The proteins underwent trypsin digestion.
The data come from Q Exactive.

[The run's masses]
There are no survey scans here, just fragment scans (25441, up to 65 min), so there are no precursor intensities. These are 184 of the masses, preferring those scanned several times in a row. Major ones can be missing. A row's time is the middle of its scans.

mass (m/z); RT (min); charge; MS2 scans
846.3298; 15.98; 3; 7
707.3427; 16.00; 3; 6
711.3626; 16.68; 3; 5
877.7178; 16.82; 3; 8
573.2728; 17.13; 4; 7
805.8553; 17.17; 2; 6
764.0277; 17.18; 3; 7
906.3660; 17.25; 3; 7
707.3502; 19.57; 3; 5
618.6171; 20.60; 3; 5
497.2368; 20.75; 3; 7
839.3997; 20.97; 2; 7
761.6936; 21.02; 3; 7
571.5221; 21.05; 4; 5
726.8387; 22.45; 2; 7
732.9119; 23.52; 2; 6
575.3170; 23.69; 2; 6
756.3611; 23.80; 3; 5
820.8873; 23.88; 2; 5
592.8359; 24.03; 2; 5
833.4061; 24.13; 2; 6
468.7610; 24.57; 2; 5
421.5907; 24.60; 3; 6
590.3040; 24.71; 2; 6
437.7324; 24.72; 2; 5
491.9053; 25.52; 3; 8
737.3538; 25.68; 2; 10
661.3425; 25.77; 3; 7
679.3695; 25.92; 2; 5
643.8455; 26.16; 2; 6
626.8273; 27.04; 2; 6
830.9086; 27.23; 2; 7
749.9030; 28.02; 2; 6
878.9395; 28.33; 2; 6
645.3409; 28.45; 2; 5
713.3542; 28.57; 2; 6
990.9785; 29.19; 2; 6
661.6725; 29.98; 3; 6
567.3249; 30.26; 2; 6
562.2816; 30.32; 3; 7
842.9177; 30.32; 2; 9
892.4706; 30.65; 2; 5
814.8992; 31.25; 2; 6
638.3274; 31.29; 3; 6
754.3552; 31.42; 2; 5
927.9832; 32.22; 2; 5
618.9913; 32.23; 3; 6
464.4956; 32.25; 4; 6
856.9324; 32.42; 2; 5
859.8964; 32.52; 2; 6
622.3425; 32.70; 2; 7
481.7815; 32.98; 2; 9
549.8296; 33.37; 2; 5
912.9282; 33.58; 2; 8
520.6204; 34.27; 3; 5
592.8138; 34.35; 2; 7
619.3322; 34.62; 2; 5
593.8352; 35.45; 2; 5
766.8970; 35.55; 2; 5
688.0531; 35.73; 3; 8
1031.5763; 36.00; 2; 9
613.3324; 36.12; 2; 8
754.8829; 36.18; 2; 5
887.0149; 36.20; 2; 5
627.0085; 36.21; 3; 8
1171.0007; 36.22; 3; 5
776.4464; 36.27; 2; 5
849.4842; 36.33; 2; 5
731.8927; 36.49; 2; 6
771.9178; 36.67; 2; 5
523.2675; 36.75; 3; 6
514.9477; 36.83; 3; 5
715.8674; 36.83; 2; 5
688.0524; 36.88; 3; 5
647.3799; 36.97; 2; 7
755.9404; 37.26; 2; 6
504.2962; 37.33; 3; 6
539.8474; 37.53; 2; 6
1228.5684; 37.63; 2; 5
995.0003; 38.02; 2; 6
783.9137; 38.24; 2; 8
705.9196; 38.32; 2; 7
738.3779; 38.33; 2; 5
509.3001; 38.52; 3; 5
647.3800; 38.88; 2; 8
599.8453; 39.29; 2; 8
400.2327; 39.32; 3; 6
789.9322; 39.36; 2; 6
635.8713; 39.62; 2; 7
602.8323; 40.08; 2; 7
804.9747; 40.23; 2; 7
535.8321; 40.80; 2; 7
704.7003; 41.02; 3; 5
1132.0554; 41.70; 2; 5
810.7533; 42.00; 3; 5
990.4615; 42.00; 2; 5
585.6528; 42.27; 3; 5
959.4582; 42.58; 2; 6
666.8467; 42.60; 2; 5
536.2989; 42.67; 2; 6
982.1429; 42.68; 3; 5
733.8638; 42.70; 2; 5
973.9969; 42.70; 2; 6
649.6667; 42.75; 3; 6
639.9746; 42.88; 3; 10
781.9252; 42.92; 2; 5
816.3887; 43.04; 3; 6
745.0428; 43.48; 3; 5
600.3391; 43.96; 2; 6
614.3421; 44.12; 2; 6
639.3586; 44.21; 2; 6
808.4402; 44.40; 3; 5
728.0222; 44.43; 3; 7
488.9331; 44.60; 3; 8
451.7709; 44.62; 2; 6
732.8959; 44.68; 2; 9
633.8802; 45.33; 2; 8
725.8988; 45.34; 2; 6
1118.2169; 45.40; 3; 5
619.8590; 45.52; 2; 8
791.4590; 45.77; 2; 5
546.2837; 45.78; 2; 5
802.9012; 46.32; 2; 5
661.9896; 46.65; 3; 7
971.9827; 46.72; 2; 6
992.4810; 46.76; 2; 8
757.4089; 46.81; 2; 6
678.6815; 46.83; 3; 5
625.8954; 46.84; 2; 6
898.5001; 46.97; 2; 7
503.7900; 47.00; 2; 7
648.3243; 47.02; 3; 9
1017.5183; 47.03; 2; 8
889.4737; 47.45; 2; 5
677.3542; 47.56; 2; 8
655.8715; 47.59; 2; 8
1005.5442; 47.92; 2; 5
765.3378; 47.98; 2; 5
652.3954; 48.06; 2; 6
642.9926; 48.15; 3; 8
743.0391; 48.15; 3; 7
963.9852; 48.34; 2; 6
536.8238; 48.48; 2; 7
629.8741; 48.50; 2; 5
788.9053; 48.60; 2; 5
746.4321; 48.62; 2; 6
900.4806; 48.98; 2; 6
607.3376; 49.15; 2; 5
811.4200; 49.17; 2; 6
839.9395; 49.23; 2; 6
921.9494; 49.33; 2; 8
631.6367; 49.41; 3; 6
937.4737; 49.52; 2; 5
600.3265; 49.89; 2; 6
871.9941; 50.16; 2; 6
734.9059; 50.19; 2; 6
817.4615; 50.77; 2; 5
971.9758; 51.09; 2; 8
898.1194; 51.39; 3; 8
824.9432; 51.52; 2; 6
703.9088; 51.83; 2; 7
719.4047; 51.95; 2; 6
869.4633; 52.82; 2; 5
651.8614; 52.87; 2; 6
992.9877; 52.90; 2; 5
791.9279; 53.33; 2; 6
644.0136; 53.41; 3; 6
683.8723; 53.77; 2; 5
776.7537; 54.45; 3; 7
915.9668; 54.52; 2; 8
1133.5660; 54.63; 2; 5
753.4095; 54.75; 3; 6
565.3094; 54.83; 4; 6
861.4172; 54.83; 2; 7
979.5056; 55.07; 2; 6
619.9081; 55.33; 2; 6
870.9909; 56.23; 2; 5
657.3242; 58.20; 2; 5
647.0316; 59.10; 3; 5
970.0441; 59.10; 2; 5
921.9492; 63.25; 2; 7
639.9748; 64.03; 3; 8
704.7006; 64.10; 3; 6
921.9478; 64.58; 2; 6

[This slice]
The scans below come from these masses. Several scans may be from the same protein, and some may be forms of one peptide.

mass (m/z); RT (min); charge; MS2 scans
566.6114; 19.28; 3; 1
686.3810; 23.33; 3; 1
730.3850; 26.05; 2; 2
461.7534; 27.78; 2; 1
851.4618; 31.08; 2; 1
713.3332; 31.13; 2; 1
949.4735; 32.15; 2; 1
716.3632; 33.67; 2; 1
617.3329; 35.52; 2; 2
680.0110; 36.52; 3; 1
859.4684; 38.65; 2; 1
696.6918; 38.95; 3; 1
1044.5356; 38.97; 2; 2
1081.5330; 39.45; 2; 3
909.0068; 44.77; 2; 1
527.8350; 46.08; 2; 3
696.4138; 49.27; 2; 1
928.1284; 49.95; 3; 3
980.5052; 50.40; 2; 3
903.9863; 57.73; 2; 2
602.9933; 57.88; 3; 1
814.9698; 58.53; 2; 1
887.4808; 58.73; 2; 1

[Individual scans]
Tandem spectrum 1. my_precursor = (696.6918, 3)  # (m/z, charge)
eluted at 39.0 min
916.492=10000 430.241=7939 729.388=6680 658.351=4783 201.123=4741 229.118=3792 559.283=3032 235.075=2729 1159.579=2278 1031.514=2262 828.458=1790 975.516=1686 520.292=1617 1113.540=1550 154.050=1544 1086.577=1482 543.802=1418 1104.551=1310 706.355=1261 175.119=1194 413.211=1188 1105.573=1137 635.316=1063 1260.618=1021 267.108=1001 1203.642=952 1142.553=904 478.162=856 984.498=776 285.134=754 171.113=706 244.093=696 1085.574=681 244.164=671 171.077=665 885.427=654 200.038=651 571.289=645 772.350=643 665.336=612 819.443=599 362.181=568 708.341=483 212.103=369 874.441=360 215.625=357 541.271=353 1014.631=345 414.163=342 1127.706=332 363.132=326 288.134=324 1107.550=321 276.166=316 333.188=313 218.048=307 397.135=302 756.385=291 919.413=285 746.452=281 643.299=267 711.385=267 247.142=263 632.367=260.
Ion assignments:
y1 +R 175.119
y3 +AS 333.188
y4 +P 430.241
y4++ 215.625
y5 +E 559.283
y6 +V 658.351
y7 +A 729.388
y8 +V 828.458
y9 +F 975.516
y11 +VE 1203.642
b2 +DL 229.118
b6 643.299
b8 +NK 885.427
b9 +V 984.498
b10 +E 1113.540
b11 +F 1260.618
y4-NH3 413.211
y5-H2O 541.271
y7-H2O 711.385
b14-H2O++ 756.385
a2 201.123
internal-LG 171.113
internal-EN 244.093
internal-FV 247.142
Leading candidate: DLLGDENKVEFVAVEPASR (prob. 0.99)
Looks chimeric with: SM(+15.99)QDPIADMLTR [z=2] - b2 235.075, y2 276.166, b3 363.132, b4 478.162, y4 520.292, y5 635.316, y6 706.355, y7 819.443, y8 916.492, y9 1031.514, y10 1159.579

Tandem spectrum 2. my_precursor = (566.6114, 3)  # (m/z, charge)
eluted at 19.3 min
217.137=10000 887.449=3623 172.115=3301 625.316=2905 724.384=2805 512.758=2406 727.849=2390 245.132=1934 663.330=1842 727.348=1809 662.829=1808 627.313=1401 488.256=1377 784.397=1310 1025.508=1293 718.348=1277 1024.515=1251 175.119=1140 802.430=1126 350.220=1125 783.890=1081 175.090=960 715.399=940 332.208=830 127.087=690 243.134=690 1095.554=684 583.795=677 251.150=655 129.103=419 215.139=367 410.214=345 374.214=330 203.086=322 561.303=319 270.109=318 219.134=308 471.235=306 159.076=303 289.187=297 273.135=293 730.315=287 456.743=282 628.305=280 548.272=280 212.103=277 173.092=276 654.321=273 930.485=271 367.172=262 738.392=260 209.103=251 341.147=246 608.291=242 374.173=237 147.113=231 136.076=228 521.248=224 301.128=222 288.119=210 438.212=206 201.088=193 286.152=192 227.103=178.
Ion assignments:
y1 +R 175.119
y3 +AQ 374.214
y4 +N 488.256
y5 +H 625.316
y6 +V 724.384
y7 +Y 887.449
y8 +H 1024.515
y8++ 512.758
y9 +A 1095.554
y9++ 548.272
y10++ +A 583.795
y11++ +S 627.313
y12++ +A 662.829
y13++ +E 727.348
y14++ +L 783.890
b2 +ML 245.132
b3 +E 374.173
y2-NH3 286.152
y4-NH3 471.235
y5-NH3 608.291
y12-NH3++ 654.321
y13-H2O++ 718.348
a2 217.137
internal-AS 159.076
internal-EA-CO 173.092
internal-EA 201.088
internal-AH 209.103
internal-LE-CO 215.139
internal-LE 243.134
internal-EAS-H2O 270.109
internal-HY-CO 273.135
internal-EAS 288.119
internal-HY 301.128
internal-SAAH 367.172
imm(Y) 136.076
y12++ isotope 663.330
y13++ isotope 727.849
y14++ isotope 784.397
Leading candidate: MLEASAAHYVHNAQR (prob. 0.99)

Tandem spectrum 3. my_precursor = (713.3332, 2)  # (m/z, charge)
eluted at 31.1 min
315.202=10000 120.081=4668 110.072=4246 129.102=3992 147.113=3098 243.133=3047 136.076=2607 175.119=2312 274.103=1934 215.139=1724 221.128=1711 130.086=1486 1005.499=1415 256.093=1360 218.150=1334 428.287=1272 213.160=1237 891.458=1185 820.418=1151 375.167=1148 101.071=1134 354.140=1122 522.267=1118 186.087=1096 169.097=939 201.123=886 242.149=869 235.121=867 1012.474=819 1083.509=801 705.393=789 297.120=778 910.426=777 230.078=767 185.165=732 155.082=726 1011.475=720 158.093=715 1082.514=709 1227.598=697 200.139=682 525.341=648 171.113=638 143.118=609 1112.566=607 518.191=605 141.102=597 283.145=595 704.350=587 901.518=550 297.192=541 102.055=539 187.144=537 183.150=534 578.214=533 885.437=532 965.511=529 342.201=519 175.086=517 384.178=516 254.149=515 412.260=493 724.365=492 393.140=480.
Ion assignments:
y1 +K 147.113
y2 +A 218.150
y3 +P 315.202
y4 +L 428.287
y6 +NY 705.393
y7 +D 820.418
y8 +A 891.458
y9 +N 1005.499
b3 +GDT 274.103
y1-H2O 129.102
y1-NH3 130.086
y2-H2O 200.139
y2-NH3 201.123
y3-H2O 297.192
b3-H2O 256.093
b5-NH3 518.191
internal-PA-CO 141.102
internal-NA-CO 158.093
internal-PA 169.097
internal-NA 186.087
internal-DN 230.078
internal-DNY 393.140
imm(F) 120.081
imm(Y) 136.076
Leading candidate: GDTFNADNYLPAK (prob. 0.99)
Looks chimeric with: LEVATGESVTFDR [z=2] - y1 175.119, b2 243.133, b3 342.201, y6 724.365, y8 910.426, y9 1011.475, y10 1082.514

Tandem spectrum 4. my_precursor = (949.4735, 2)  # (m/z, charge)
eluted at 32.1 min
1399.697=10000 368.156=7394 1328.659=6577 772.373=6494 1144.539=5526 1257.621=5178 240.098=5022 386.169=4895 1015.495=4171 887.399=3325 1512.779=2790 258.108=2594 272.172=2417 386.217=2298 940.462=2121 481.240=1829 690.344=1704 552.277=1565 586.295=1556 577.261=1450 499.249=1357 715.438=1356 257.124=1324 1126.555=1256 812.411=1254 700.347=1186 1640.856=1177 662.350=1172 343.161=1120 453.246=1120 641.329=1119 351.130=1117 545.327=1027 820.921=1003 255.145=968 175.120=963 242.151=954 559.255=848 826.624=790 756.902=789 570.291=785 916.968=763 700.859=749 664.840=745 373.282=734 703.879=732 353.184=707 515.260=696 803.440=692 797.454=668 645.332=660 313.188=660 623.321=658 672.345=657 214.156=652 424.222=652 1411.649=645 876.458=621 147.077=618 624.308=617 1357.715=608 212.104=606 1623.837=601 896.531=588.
Ion assignments:
y1 +R 175.120
y2 +P 272.172
y3 +N 386.217
y4 +E 515.260
y5 +A 586.295
y6 +W 772.373
y7 +D 887.399
y8 +K 1015.495
y9 +E 1144.539
y10 +L 1257.621
y11 +A 1328.659
y11++ 664.840
y12 +A 1399.697
y12++ 700.347
y13 +I 1512.779
y13++ 756.902
y14 +Q 1640.856
y14++ 820.921
b2 +EQ 258.108
b3 +Q 386.169
b4 +I 499.249
b5 +A 570.291
b6 +A 641.329
b10 1126.555
y2-NH3 255.145
y14-NH3 1623.837
y14-NH3++ 812.411
b2-H2O 240.098
b3-H2O 368.156
b4-H2O 481.240
b5-H2O 552.277
b6-H2O 623.321
b6-NH3 624.308
precursor-H2O++ 940.462
internal-NP 212.104
internal-QI-CO 214.156
internal-QI 242.151
internal-QQ 257.124
internal-QIA 313.188
internal-EKDW 559.255
Leading candidate: EQQIAALEKDWAENPR (prob. 0.99)

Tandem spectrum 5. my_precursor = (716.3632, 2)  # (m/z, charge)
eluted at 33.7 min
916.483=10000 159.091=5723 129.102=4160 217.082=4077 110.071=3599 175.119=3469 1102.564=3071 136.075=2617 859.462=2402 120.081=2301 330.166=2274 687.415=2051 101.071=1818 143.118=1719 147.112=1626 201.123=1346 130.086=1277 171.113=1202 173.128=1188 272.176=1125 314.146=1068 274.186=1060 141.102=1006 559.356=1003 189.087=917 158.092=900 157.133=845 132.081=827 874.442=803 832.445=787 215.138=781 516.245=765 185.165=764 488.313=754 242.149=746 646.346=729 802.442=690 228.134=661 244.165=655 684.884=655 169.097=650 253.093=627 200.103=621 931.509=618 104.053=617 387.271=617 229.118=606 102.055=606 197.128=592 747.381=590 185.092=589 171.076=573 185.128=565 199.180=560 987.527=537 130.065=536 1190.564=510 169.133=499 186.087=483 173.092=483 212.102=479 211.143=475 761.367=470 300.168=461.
Ion assignments:
y1 +R 175.119
y2 +V 274.186
y3 +I 387.271
y5 +AT 559.356
y6 +Q 687.415
y7 +D 802.442
y8 +G 859.462
y9 +G 916.483
y10 +W 1102.564
b2 +TD 217.082
b3 +L 330.166
b4 +W 516.245
y1-NH3 158.092
a2 189.087
internal-AT 173.092
internal-TI-H2O 197.128
internal-QA 200.103
internal-DL-CO 201.123
internal-TI 215.138
internal-DL 229.118
internal-LW-CO 272.176
internal-LW 300.168
imm(Q) 101.071
imm(W) 159.091
Leading candidate: TDLWGGDQATIVR (prob. 0.50) / TDLWGGDQATLVR (prob. 0.50)

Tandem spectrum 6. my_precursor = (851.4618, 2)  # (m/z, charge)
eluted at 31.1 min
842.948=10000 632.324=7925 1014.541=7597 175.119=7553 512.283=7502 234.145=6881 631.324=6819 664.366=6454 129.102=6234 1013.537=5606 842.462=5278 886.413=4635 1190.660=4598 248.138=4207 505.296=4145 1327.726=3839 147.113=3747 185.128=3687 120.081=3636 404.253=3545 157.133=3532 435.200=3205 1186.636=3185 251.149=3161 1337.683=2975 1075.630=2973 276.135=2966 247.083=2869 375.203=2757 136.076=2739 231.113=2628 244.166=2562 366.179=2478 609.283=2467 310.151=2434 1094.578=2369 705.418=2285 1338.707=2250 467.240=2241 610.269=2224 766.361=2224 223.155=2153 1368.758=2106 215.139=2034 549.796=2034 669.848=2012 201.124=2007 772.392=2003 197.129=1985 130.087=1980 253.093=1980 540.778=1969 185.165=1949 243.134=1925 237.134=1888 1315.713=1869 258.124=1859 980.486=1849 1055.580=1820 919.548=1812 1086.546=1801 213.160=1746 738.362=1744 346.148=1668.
Ion assignments: none made
Leading candidate: no reliable match

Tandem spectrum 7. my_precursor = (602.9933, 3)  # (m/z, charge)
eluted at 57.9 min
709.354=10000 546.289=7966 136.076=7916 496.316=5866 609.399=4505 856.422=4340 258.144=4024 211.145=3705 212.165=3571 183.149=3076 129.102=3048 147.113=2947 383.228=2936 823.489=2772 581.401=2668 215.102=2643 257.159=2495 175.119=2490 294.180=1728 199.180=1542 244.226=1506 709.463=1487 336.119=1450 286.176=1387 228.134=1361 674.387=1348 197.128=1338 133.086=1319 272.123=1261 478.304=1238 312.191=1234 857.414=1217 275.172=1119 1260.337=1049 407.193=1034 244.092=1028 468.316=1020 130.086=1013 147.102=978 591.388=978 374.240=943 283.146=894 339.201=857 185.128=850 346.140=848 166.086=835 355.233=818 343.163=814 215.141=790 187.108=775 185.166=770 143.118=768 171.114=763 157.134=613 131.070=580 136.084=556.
Ion assignments:
y1 +K 147.113
y2 +Q 275.172
y3 +V 374.240
y5 +GD 546.289
y6 +Y 709.354
y7 +F 856.422
b2 +LP 211.145
b5 +LTA 496.316
b6 +L 609.399
b8 +VD 823.489
y1-H2O 129.102
y1-NH3 130.086
y2-H2O 257.159
y2-NH3 258.144
b5-H2O 478.304
b6-H2O 591.388
a2 183.149
a5 468.316
a6 581.401
internal-AL-CO 157.134
internal-AL 185.128
internal-VD-CO 187.108
internal-LT-H2O 197.128
internal-VD 215.102
internal-LT 215.141
internal-VQ 228.134
internal-DQ 244.092
internal-GDV 272.123
internal-LTA 286.176
internal-PLT-H2O 294.180
internal-PLT 312.191
internal-YGD 336.119
internal-VDQ 343.163
internal-PLTA 383.228
imm(Y) 136.076
Leading candidate: LPLTALVDQFYGDVQK (prob. 0.99)

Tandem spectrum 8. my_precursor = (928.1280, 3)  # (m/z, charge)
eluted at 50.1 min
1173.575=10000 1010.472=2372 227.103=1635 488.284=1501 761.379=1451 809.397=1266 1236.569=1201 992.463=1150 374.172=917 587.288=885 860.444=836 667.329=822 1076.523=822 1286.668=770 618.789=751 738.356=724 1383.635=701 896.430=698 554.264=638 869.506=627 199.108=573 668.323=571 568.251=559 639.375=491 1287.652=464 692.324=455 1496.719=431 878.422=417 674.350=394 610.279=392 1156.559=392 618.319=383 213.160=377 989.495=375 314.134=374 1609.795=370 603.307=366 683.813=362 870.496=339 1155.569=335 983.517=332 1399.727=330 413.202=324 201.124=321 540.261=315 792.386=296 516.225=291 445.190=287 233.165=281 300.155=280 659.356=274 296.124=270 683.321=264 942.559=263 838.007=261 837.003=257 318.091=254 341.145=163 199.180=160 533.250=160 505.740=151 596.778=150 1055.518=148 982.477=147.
Ion assignments:
y4 488.284
y5 +D 603.307
y6 +A 674.350
y7 +S 761.379
y8 +V 860.444
y9 +E 989.495
y10 +S 1076.523
y11 +P 1173.575
y11++ 587.288
y12 +L 1286.668
y13 +L 1399.727
b3 +DIA 300.155
b5 +MH 568.251
b6 +V 667.329
b7 +A 738.356
b8 +A 809.397
b9 +S 896.430
b10 +N 1010.472
b10++ 505.740
b11++ +P 554.264
b12 +E 1236.569
b12++ 618.789
b13 +F 1383.635
b13++ 692.324
b14 +L 1496.719
b15 +L 1609.795
y11-H2O 1155.569
y11-NH3 1156.559
b9-H2O 878.422
b10-H2O 992.463
b12-NH3++ 610.279
b13-H2O++ 683.321
b13-NH3++ 683.813
a2 201.124
a5 540.261
a10 982.477
internal-PE-CO 199.108
internal-PE 227.103
internal-PSE-H2O 296.124
internal-PSE 314.134
internal-NPE 341.145
internal-PEF 374.172
internal-PSEV 413.202
Leading candidate: DIAMHVAASNPEFLLPSEVSADAIER (prob. 0.99)

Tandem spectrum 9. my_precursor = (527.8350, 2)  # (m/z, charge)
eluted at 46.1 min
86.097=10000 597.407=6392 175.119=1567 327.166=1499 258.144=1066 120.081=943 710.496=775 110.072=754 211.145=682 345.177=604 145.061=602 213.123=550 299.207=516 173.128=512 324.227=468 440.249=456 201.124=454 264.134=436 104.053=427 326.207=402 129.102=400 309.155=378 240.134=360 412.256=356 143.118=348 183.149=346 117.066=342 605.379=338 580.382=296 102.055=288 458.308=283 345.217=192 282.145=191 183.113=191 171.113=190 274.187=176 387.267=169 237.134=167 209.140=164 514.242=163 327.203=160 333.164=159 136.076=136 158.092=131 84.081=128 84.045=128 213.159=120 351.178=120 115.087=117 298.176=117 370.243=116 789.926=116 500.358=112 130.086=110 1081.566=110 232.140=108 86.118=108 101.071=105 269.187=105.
Ion assignments:
y1 +R 175.119
y2 +V 274.187
y3 +L 387.267
y4 +L 500.358
y5 +P 597.407
y5++ 299.207
y6 +L 710.496
b2 +SG 145.061
b3 +L 258.144
b4 +S 345.177
y1-NH3 158.092
y3-NH3 370.243
y5-NH3 580.382
b3-H2O 240.134
b4-H2O 327.166
b5-H2O 440.249
a2 117.066
internal-GL-CO 143.118
internal-GL 171.113
internal-LS-CO 173.128
internal-LS-H2O 183.113
internal-LP-CO 183.149
internal-LS 201.124
internal-LP 211.145
internal-LV 213.159
internal-SLP 298.176
internal-LPL 324.227
imm(L/I) 86.097
Leading candidate: SGLSLPLLVR (prob. 0.99)

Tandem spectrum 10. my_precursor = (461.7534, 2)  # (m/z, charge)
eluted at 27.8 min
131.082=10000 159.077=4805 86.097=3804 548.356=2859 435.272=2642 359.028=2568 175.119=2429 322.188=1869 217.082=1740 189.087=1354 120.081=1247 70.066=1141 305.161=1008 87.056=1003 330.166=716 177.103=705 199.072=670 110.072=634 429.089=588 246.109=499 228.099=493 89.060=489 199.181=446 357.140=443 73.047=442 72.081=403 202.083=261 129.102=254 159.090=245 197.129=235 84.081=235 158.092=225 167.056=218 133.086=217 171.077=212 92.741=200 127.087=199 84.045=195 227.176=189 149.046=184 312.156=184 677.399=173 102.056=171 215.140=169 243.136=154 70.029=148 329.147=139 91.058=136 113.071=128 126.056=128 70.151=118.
Ion assignments:
y1 +R 175.119
y2 +F 322.188
y3 +I 435.272
y4 +L 548.356
y5 +E 677.399
b2 +SA 159.077
b3 +S 246.109
y1-NH3 158.092
y2-NH3 305.161
b3-H2O 228.099
b4-H2O 357.140
a2 131.082
internal-SE-CO 189.087
internal-SE-H2O 199.072
internal-LI-CO 199.181
internal-EL-CO 215.140
internal-SE 217.082
internal-LI 227.176
internal-EL 243.136
internal-SEL-H2O 312.156
internal-SEL 330.166
imm(E-H2O) 84.045
imm(L/I) 86.097
imm(E) 102.056
imm(F) 120.081
Leading candidate: SASELIFR (prob. 0.99)

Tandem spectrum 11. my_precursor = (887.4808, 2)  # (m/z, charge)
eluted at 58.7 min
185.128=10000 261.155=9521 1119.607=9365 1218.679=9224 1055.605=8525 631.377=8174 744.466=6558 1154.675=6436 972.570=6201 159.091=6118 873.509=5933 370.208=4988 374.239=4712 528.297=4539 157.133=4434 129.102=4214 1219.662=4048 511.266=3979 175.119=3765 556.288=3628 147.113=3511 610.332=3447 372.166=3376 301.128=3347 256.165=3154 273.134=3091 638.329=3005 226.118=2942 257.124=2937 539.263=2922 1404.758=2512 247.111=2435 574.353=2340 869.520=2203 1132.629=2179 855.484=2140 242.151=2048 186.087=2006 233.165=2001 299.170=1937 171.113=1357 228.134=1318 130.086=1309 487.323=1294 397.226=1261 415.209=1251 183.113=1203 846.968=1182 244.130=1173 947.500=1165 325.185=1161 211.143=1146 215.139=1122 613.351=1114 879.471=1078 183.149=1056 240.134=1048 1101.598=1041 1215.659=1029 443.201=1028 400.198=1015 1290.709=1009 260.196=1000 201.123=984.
Ion assignments:
y1 +K 147.113
y2 +N 261.155
y3 +L 374.239
y4 +L 487.323
y5 +S 574.353
y6 +G 631.377
y7 +L 744.466
y8 +E 873.509
y9 +V 972.570
y10 +M(+15.99) 1119.607
y11 +V 1218.679
y12 +W 1404.758
b2 +LA 185.128
b3 +A 256.165
b4 +N 370.208
b5 +W 556.288
y1-H2O 129.102
y1-NH3 130.086
y2-NH3 244.130
y10-CH4SO 1055.605
y10-H2O 1101.598
y11-CH4SO 1154.675
b5-NH3 539.263
b6-NH3 638.329
a2 157.133
precursor-CH4SO++ 855.484
internal-LG 171.113
internal-SL-H2O 183.113
internal-AN 186.087
internal-SL 201.123
internal-LN 228.134
internal-VM(+15.99) 247.111
internal-AAN 257.124
internal-NW-CO 273.134
internal-NW 301.128
internal-ANW 372.166
internal-NWV 400.198
internal-AANW 443.201
imm(W) 159.091
Leading candidate: LAANWVM(+15.99)VELGSLLNK (prob. 0.99)

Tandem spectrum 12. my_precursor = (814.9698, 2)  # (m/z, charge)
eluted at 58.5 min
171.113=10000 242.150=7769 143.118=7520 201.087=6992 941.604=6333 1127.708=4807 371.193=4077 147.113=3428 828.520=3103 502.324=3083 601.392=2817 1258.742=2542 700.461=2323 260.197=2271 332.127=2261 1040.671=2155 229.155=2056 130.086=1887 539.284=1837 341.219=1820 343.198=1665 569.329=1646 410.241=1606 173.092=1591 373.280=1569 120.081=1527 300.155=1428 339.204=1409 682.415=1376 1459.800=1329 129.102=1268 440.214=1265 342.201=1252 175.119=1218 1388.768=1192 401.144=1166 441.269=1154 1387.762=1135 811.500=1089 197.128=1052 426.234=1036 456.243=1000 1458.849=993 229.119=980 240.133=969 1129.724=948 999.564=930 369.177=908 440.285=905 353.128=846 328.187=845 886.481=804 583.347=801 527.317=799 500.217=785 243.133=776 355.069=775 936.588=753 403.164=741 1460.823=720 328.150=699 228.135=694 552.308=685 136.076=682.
Ion assignments:
y1 +K 147.113
y2 +I 260.197
y3 +L 373.280
y4 +E 502.324
y5 +V 601.392
y6 +V 700.461
y7 +Q 828.520
y8 +L 941.604
y9 +V 1040.671
y10 +S 1127.708
y11 +M 1258.742
b2 +AV 171.113
b3 +A 242.150
b4 +E 371.193
y1-H2O 129.102
y1-NH3 130.086
y7-NH3 811.500
a2 143.118
a4 343.198
internal-AE-CO 173.092
internal-AE 201.087
internal-QV 228.135
internal-VE 229.119
internal-EL 243.133
internal-VAE 300.155
internal-VVE 328.187
internal-AEM 332.127
internal-VLQ 341.219
internal-VEL 342.201
internal-VLQV 440.285
internal-VVEL 441.269
internal-QVVE 456.243
Leading candidate: AVAEMSVLQVVELIK (prob. 0.99)

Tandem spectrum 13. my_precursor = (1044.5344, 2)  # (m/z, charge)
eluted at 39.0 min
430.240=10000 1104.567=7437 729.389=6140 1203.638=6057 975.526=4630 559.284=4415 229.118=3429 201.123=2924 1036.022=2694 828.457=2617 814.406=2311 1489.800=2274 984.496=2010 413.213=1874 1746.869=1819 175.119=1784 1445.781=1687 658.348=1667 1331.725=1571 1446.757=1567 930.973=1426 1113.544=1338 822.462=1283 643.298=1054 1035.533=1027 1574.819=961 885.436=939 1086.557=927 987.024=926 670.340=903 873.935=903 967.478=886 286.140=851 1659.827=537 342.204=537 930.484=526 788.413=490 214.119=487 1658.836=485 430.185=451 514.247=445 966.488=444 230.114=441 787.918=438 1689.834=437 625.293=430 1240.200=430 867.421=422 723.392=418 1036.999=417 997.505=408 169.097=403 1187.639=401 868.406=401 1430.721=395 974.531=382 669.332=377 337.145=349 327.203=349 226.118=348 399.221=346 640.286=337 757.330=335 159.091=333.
The same neutral mass as scan 1, at another charge and at about the same time. Recurring here: scan 1's y1, y4, y5, y6, y7, y8, y9 and y11.
Ion assignments:
y1 +R 175.119
y4 +PAS 430.240
y5 +E 559.284
y6 +V 658.348
y7 +A 729.389
y8 +V 828.457
y9 +F 975.526
y10 +E 1104.567
y11 +V 1203.638
y12 +K 1331.725
y13 +N 1445.781
y13++ 723.392
y14 +E 1574.819
y14++ 787.918
y15 +D 1689.834
y16 +G 1746.869
y16++ 873.935
y17++ +L 930.484
y18++ +L 987.024
b2 +DL 229.118
b3 +L 342.204
b4 +G 399.221
b5 +D 514.247
b6 +E 643.298
b7 +N 757.330
b8 +K 885.436
b9 +V 984.496
b10 +E 1113.544
b13 +FVA 1430.721
b15 +VE 1658.836
y4-NH3 413.213
y10-H2O 1086.557
b6-H2O 625.293
b8-H2O 867.421
b8-NH3 868.406
b9-H2O 966.488
b9-NH3 967.478
a2 201.123
precursor-H2O++ 1035.533
precursor-NH3++ 1036.022
internal-PA 169.097
internal-LGD 286.140
b15 isotope 1659.827
Leading candidate: DLLGDENKVEFVAVEPASR (prob. 0.99)

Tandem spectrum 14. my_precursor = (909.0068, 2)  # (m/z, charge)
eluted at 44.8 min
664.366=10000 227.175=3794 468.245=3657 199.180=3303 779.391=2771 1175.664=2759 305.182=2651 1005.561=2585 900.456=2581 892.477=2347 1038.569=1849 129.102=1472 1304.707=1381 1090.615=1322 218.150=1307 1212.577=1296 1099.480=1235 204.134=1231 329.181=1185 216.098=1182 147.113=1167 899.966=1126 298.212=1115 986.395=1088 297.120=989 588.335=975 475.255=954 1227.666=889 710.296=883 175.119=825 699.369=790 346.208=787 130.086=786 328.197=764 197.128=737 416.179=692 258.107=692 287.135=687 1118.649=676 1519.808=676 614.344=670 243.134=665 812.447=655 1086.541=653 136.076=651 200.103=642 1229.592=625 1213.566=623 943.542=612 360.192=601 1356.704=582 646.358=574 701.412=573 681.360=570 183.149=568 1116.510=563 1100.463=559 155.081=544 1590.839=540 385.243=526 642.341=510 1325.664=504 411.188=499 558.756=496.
Ion assignments:
y1 +K 147.113
y2 +G 204.134
y3 +T 305.182
y4 +Y 468.245
y6 +PV 664.366
y7 +D 779.391
y8 +L 892.477
y9 +L 1005.561
y10 +L 1118.649
y11 +G 1175.664
y11++ 588.335
y12 +E 1304.707
y14 +SQ 1519.808
y15 +A 1590.839
b2 +LL 227.175
b3 +A 298.212
b4 +S 385.243
b6 +QE 642.341
b7 +G 699.369
b8 +L 812.447
y1-H2O 129.102
y1-NH3 130.086
y6-H2O 646.358
b7-H2O 681.360
a2 199.180
internal-PV 197.128
internal-SQ 216.098
internal-QE 258.107
internal-ASQ 287.135
internal-PVY 360.192
internal-ASQE 416.179
imm(Y) 136.076
Leading candidate: LLASQEGLLLDPVYTGK (prob. 0.99)

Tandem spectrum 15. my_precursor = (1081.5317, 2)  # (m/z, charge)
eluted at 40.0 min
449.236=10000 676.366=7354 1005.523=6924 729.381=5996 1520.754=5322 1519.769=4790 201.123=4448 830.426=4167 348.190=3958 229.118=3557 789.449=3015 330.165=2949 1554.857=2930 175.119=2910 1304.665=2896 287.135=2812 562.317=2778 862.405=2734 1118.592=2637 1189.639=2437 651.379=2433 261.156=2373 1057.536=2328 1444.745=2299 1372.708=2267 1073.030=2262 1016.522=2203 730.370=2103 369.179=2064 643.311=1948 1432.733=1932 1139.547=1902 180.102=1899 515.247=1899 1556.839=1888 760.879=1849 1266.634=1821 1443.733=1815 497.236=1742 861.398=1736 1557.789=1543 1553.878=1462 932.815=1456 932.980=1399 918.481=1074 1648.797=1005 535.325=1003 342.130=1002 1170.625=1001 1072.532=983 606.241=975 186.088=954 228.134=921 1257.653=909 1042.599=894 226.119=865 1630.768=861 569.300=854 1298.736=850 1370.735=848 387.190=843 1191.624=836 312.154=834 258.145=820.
Ion assignments:
y6 729.381
y7 +T 830.426
y9 +SV 1016.522
y11 +LQ 1257.653
y12 +D 1372.708
y13 +A 1443.733
y14 +L 1556.839
b5 606.241
y2-NH3 258.145
b3-CH4SO 312.154
precursor-H2O++ 1072.532
precursor-NH3++ 1073.030
y13 isotope 1444.745
Leading candidate: LM(+15.99)DTELADLQSVTPEDIQK (prob. 0.90)

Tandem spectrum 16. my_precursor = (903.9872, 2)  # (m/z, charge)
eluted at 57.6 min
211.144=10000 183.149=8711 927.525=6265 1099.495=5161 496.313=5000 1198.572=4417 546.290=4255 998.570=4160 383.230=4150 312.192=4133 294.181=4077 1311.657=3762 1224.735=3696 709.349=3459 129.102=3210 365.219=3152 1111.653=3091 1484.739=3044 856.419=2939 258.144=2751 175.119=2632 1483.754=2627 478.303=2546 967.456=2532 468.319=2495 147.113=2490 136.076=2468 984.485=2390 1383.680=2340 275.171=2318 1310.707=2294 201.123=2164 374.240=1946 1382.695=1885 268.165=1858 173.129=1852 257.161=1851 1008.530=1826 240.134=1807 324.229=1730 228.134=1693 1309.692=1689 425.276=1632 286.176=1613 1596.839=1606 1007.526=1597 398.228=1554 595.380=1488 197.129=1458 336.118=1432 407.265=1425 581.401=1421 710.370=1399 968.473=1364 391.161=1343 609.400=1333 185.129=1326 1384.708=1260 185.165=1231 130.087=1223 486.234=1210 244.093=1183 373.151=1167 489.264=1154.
The same neutral mass as scan 7, in a different charge state and at about the same time. Shared peaks include scan 7's b5, b6, y1, y2, y3, y5, y6 and y7.
Ion assignments:
y1 +K 147.113
y2 +Q 275.171
y3 +V 374.240
y4 +D 489.264
y5 +G 546.290
y6 +Y 709.349
y7 +F 856.419
y8 +Q 984.485
y9 +D 1099.495
y10 +V 1198.572
y11 +L 1311.657
y12 +A 1382.695
y13 +T 1483.754
y14 +L 1596.839
b2 +LP 211.144
b3 +L 324.229
b4 +T 425.276
b5 +A 496.313
b6 +L 609.400
y1-H2O 129.102
y1-NH3 130.087
y2-H2O 257.161
y2-NH3 258.144
y8-NH3 967.456
b4-H2O 407.265
b5-H2O 478.303
a2 183.149
a5 468.319
a6 581.401
internal-AL 185.129
internal-VQ 228.134
internal-DQ 244.093
internal-LTA-H2O 268.165
internal-LTA 286.176
internal-PLT-H2O 294.181
internal-PLT 312.192
internal-YGD 336.118
internal-PLTA 383.230
internal-DQF 391.161
internal-PLTALV 595.380
imm(Y) 136.076
Leading candidate: LPLTALVDQFYGDVQK (prob. 0.99)

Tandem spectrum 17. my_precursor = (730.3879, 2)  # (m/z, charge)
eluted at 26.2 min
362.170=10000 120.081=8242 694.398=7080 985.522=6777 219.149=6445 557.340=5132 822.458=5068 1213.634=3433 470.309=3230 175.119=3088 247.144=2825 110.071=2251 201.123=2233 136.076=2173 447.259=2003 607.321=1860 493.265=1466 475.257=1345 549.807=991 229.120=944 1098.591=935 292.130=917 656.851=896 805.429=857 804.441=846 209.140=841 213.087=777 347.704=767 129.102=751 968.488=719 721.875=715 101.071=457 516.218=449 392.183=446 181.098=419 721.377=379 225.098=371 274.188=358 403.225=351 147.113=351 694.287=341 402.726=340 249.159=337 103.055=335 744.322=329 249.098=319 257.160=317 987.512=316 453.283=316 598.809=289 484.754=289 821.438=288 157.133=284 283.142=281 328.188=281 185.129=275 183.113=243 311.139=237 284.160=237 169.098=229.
Ion assignments:
y1 +R 175.119
y2 +V 274.188
y4 +PV 470.309
y5 +S 557.340
y6 +H 694.398
y6++ 347.704
y7 +Q 822.458
y8 +Y 985.522
y8++ 493.265
y9++ +I 549.807
y10 +D 1213.634
y10++ 607.321
y11++ +V 656.851
b2 +FV 247.144
b3 +D 362.170
b4 +I 475.257
y2-NH3 257.160
y4-NH3 453.283
y7-H2O 804.441
y7-NH3 805.429
y7-H2O++ 402.726
y8-NH3 968.488
y8-NH3++ 484.754
y10-NH3++ 598.809
a2 219.149
a4 447.259
precursor-H2O++ 721.377
precursor-NH3++ 721.875
internal-DI-CO 201.123
internal-HS 225.098
internal-DI 229.120
internal-SPV 284.160
internal-YQ 292.130
internal-VDI 328.188
internal-DIY 392.183
internal-YQHS 516.218
imm(Q) 101.071
imm(H) 110.071
imm(F) 120.081
imm(Y) 136.076
y7-H2O++ isotope 403.225
Leading candidate: FVDIYQHSPVVR (prob. 0.99)

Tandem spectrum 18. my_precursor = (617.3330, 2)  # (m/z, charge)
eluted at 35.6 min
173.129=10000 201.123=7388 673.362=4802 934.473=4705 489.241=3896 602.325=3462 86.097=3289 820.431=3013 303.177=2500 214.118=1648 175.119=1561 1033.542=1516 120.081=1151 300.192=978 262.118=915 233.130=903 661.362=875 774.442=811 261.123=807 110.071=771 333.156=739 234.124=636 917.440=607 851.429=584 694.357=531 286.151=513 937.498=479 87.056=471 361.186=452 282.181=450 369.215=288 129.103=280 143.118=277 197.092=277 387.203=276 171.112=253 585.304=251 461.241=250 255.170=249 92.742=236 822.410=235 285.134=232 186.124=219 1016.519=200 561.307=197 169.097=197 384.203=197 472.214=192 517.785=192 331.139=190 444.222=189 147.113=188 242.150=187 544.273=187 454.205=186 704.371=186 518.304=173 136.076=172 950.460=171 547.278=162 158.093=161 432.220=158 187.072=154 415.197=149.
Ion assignments:
y1 +R 175.119
y3 +NE(+14.02) 432.220
y4 +G 489.241
y5 +I 602.325
y6 +A 673.362
y7 +F 820.431
y8 +N 934.473
y9 +V 1033.542
b2 +SL 201.123
b3 +V 300.192
b5 +NF 561.307
y1-NH3 158.093
y3-NH3 415.197
y4-NH3 472.214
y5-NH3 585.304
y8-NH3 917.440
y9-NH3 1016.519
b3-H2O 282.181
b5-NH3 544.273
a2 173.129
internal-IG-CO 143.118
internal-IG 171.112
internal-VN-CO 186.124
internal-VN 214.118
internal-NF-CO 234.124
internal-AIG 242.150
internal-NF 262.118
internal-NFA 333.156
internal-VNF 361.186
imm(L/I) 86.097
imm(N) 87.056
imm(F) 120.081
Leading candidate: SLVNFAIGNE(+14.02)R (prob. 0.85)

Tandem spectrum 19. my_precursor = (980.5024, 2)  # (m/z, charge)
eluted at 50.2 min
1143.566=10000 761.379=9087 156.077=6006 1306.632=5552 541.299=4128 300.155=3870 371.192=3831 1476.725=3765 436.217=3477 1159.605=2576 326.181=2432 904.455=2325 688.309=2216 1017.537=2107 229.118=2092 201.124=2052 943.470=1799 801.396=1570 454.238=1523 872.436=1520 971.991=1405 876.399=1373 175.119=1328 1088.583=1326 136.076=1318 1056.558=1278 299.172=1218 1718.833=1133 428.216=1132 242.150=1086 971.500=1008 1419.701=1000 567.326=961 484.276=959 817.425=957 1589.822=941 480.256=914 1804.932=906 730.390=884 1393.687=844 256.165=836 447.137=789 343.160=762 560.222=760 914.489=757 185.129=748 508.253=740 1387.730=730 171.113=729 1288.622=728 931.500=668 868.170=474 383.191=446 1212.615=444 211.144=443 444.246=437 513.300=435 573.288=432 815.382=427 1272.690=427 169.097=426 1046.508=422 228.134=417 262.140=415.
Ion assignments:
y1 +R 175.119
y4 +SSS 436.217
y7 +PLD 761.379
y8 +D 876.399
y10 +AV 1046.508
y11 +P 1143.566
y12 +Y 1306.632
y13 +I 1419.701
y14 +G 1476.725
y15 +L 1589.822
b2 +DI 229.118
b3 +A 300.155
b4 +A 371.192
b5 +L 484.276
b6 +G 541.299
b9 +IYP 914.489
y12-H2O 1288.622
a2 201.124
a6 513.300
precursor-H2O++ 971.500
precursor-NH3++ 971.991
internal-PA 169.097
internal-LG 171.113
internal-IA 185.129
internal-PL 211.144
internal-ALG 242.150
internal-IAA 256.165
internal-PAVD 383.191
imm(Y) 136.076
Leading candidate: DIAALGIYPAVDPLDSSSR (prob. 0.99)

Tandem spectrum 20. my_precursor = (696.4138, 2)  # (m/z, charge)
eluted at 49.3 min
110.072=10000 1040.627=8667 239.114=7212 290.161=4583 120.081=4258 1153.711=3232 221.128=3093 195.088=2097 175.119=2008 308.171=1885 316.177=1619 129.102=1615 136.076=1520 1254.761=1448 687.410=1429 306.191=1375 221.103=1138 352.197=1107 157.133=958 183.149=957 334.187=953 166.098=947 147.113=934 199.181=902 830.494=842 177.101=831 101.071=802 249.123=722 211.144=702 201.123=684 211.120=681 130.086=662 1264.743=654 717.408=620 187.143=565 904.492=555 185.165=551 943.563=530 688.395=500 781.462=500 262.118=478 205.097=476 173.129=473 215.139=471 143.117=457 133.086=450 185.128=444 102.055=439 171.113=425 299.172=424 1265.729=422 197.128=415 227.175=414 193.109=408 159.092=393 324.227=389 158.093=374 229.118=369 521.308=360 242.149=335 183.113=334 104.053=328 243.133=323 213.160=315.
Ion assignments:
y1 +R 175.119
y6 717.408
y7 +L 830.494
y9 +PI 1040.627
y10 +L 1153.711
y11 +T 1254.761
b2 +HT 239.114
b3 +L 352.197
y1-NH3 158.093
b2-H2O 221.103
b3-H2O 334.187
a2 211.120
precursor-H2O++ 687.410
internal-LA-CO 157.133
internal-LP-CO 183.149
internal-LA 185.128
internal-TL-CO 187.143
internal-TL-H2O 197.128
internal-IL-CO 199.181
internal-LP 211.144
internal-TL 215.139
internal-IL 227.175
internal-LAN 299.172
internal-LPI 324.227
imm(M) 104.053
imm(H) 110.072
Leading candidate: HTLPILANILMR (prob. 0.99)

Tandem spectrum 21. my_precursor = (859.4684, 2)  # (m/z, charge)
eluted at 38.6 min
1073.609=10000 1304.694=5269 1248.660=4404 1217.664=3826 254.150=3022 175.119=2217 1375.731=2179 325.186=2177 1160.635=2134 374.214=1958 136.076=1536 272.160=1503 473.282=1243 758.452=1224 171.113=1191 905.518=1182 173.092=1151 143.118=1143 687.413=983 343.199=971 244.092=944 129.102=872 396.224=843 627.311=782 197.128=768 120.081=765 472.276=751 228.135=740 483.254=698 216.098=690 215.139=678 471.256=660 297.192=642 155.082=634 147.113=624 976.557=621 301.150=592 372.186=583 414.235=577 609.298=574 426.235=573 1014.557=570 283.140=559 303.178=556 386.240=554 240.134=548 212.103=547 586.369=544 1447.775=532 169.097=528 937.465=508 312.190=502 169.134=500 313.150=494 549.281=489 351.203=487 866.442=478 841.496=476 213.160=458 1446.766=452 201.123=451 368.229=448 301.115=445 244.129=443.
Ion assignments:
y1 +R 175.119
y2 +Q 303.178
y3 +A 374.214
y4 +V 473.282
y5 +L 586.369
y6 +T 687.413
y7 +A 758.452
y8 +F 905.518
y9 +A 976.557
y10 +P 1073.609
y11 +S 1160.635
y12 +G 1217.664
y13 +S 1304.694
y14 +A 1375.731
y15 +A 1446.766
b2 +GL 171.113
b3 +T 272.160
b4 +A 343.199
b5 +A 414.235
b3-H2O 254.150
b4-H2O 325.186
b5-H2O 396.224
b6-H2O 483.254
b8-H2O 627.311
a2 143.118
a5 386.240
internal-TA-H2O 155.082
internal-PA 169.097
internal-TA 173.092
internal-LT-H2O 197.128
internal-LV 213.160
internal-LT 215.139
internal-ASG 216.098
internal-TAA 244.129
internal-GSPA 313.150
imm(F) 120.081
y15 isotope 1447.775
Leading candidate: GLTAASGSPAFATLVAQR (prob. 0.99)

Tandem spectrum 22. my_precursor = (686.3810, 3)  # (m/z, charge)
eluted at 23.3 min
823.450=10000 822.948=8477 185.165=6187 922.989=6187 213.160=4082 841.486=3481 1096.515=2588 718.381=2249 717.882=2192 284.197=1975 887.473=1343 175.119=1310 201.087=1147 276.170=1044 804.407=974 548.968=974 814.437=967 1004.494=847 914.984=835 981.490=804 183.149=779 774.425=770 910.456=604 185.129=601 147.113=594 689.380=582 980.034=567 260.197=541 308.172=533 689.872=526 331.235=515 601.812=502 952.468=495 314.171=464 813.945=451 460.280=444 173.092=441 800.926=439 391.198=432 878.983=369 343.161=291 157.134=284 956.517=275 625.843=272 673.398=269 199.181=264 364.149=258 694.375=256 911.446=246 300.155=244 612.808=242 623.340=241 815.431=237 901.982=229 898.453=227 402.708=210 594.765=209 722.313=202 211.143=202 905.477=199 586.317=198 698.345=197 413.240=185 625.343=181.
Ion assignments:
y1 +R 175.119
y7 673.398
y9 +PA 841.486
y10 +D 956.517
y12++ +HR 625.343
y14++ +GA 689.380
y15++ +G 717.882
y16++ +L 774.425
y17++ +P 822.948
y18++ +E 887.473
y19++ +A 922.989
b2 +VI 213.160
b3 +A 284.197
b4 +E 413.240
y17-H2O++ 813.945
y17-NH3++ 814.437
a2 185.165
internal-IA-CO 157.134
internal-AT 173.092
internal-PL-CO 183.149
internal-IA 185.129
internal-AE 201.087
internal-PL 211.143
internal-IAE 314.171
y12++ isotope 625.843
y15++ isotope 718.381
y17++ isotope 823.450
Leading candidate: VIAEPLGGAHRDPAAAAATIR (prob. 0.99)

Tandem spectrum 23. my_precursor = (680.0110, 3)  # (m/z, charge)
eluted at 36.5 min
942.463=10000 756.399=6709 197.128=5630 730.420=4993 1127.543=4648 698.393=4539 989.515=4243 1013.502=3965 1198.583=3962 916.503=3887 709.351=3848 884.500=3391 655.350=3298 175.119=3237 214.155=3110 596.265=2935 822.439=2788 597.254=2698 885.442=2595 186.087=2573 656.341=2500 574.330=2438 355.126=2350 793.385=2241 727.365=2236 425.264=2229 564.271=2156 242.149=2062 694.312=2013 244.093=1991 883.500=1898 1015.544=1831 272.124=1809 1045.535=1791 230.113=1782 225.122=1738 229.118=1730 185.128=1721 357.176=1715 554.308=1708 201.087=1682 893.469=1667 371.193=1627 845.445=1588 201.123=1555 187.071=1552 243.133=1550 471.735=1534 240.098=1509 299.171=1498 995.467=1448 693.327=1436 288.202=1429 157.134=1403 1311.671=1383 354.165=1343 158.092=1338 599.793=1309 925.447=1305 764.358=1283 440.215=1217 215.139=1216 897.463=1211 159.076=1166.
Ion assignments:
y1 +R 175.119
y2 +L 288.202
y3 +H 425.264
y4 +E 554.308
y5 +T 655.350
y6 +T 756.399
y7 +E 885.442
y8 +G 942.463
y8++ 471.735
y9 +A 1013.502
y10 +N 1127.543
y10++ 564.271
y11 +A 1198.583
y11++ 599.793
y12 +L 1311.671
y12++ 656.341
b2 +QL 242.149
b3 +E 371.193
b6 +QDI 727.365
y1-NH3 158.092
y8-NH3 925.447
b2-NH3 225.122
b3-NH3 354.165
b5-H2O 596.265
b5-NH3 597.254
b6-H2O 709.351
b7-H2O 822.439
b8-H2O 893.469
a2 214.155
internal-LA-CO 157.134
internal-GE-CO 159.076
internal-LA 185.128
internal-AN 186.087
internal-GE 187.071
internal-DI-CO 201.123
internal-LE-CO 215.139
internal-DI 229.118
internal-LE 243.133
internal-QD 244.093
internal-LAN 299.171
internal-QDI 357.176
Leading candidate: QLEQDILANAGETTEHLR (prob. 0.99)
Looks chimeric with: EALEWGVTGAGLR [z=2] - b2 201.087, y6 574.330, y8 730.420, y9 916.503, y10 1045.535

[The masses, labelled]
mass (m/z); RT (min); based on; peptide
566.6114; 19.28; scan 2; MLEASAAHYVHNAQR
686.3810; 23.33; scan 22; VIAEPLGGAHRDPAAAAATIR
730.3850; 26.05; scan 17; FVDIYQHSPVVR
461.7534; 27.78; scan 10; SASELIFR
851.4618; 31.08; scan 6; unlabelled
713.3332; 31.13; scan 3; GDTFNADNYLPAK
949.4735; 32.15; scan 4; EQQIAALEKDWAENPR
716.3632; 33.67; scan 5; TDLWGGDQATIVR (I or L uncertain)
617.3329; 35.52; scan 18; SLVNFAIGNE(+14.02)R
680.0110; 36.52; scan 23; QLEQDILANAGETTEHLR
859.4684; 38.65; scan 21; GLTAASGSPAFATLVAQR
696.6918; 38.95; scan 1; DLLGDENKVEFVAVEPASR
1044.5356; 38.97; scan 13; DLLGDENKVEFVAVEPASR
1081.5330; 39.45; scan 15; LM(+15.99)DTELADLQSVTPEDIQK
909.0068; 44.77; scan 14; LLASQEGLLLDPVYTGK
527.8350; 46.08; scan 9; SGLSLPLLVR
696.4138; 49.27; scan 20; HTLPILANILMR
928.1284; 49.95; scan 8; DIAMHVAASNPEFLLPSEVSADAIER
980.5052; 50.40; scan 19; DIAALGIYPAVDPLDSSSR
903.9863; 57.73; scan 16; LPLTALVDQFYGDVQK
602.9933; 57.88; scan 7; LPLTALVDQFYGDVQK
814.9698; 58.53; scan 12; AVAEMSVLQVVELIK
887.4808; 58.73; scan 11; LAANWVM(+15.99)VELGSLLNK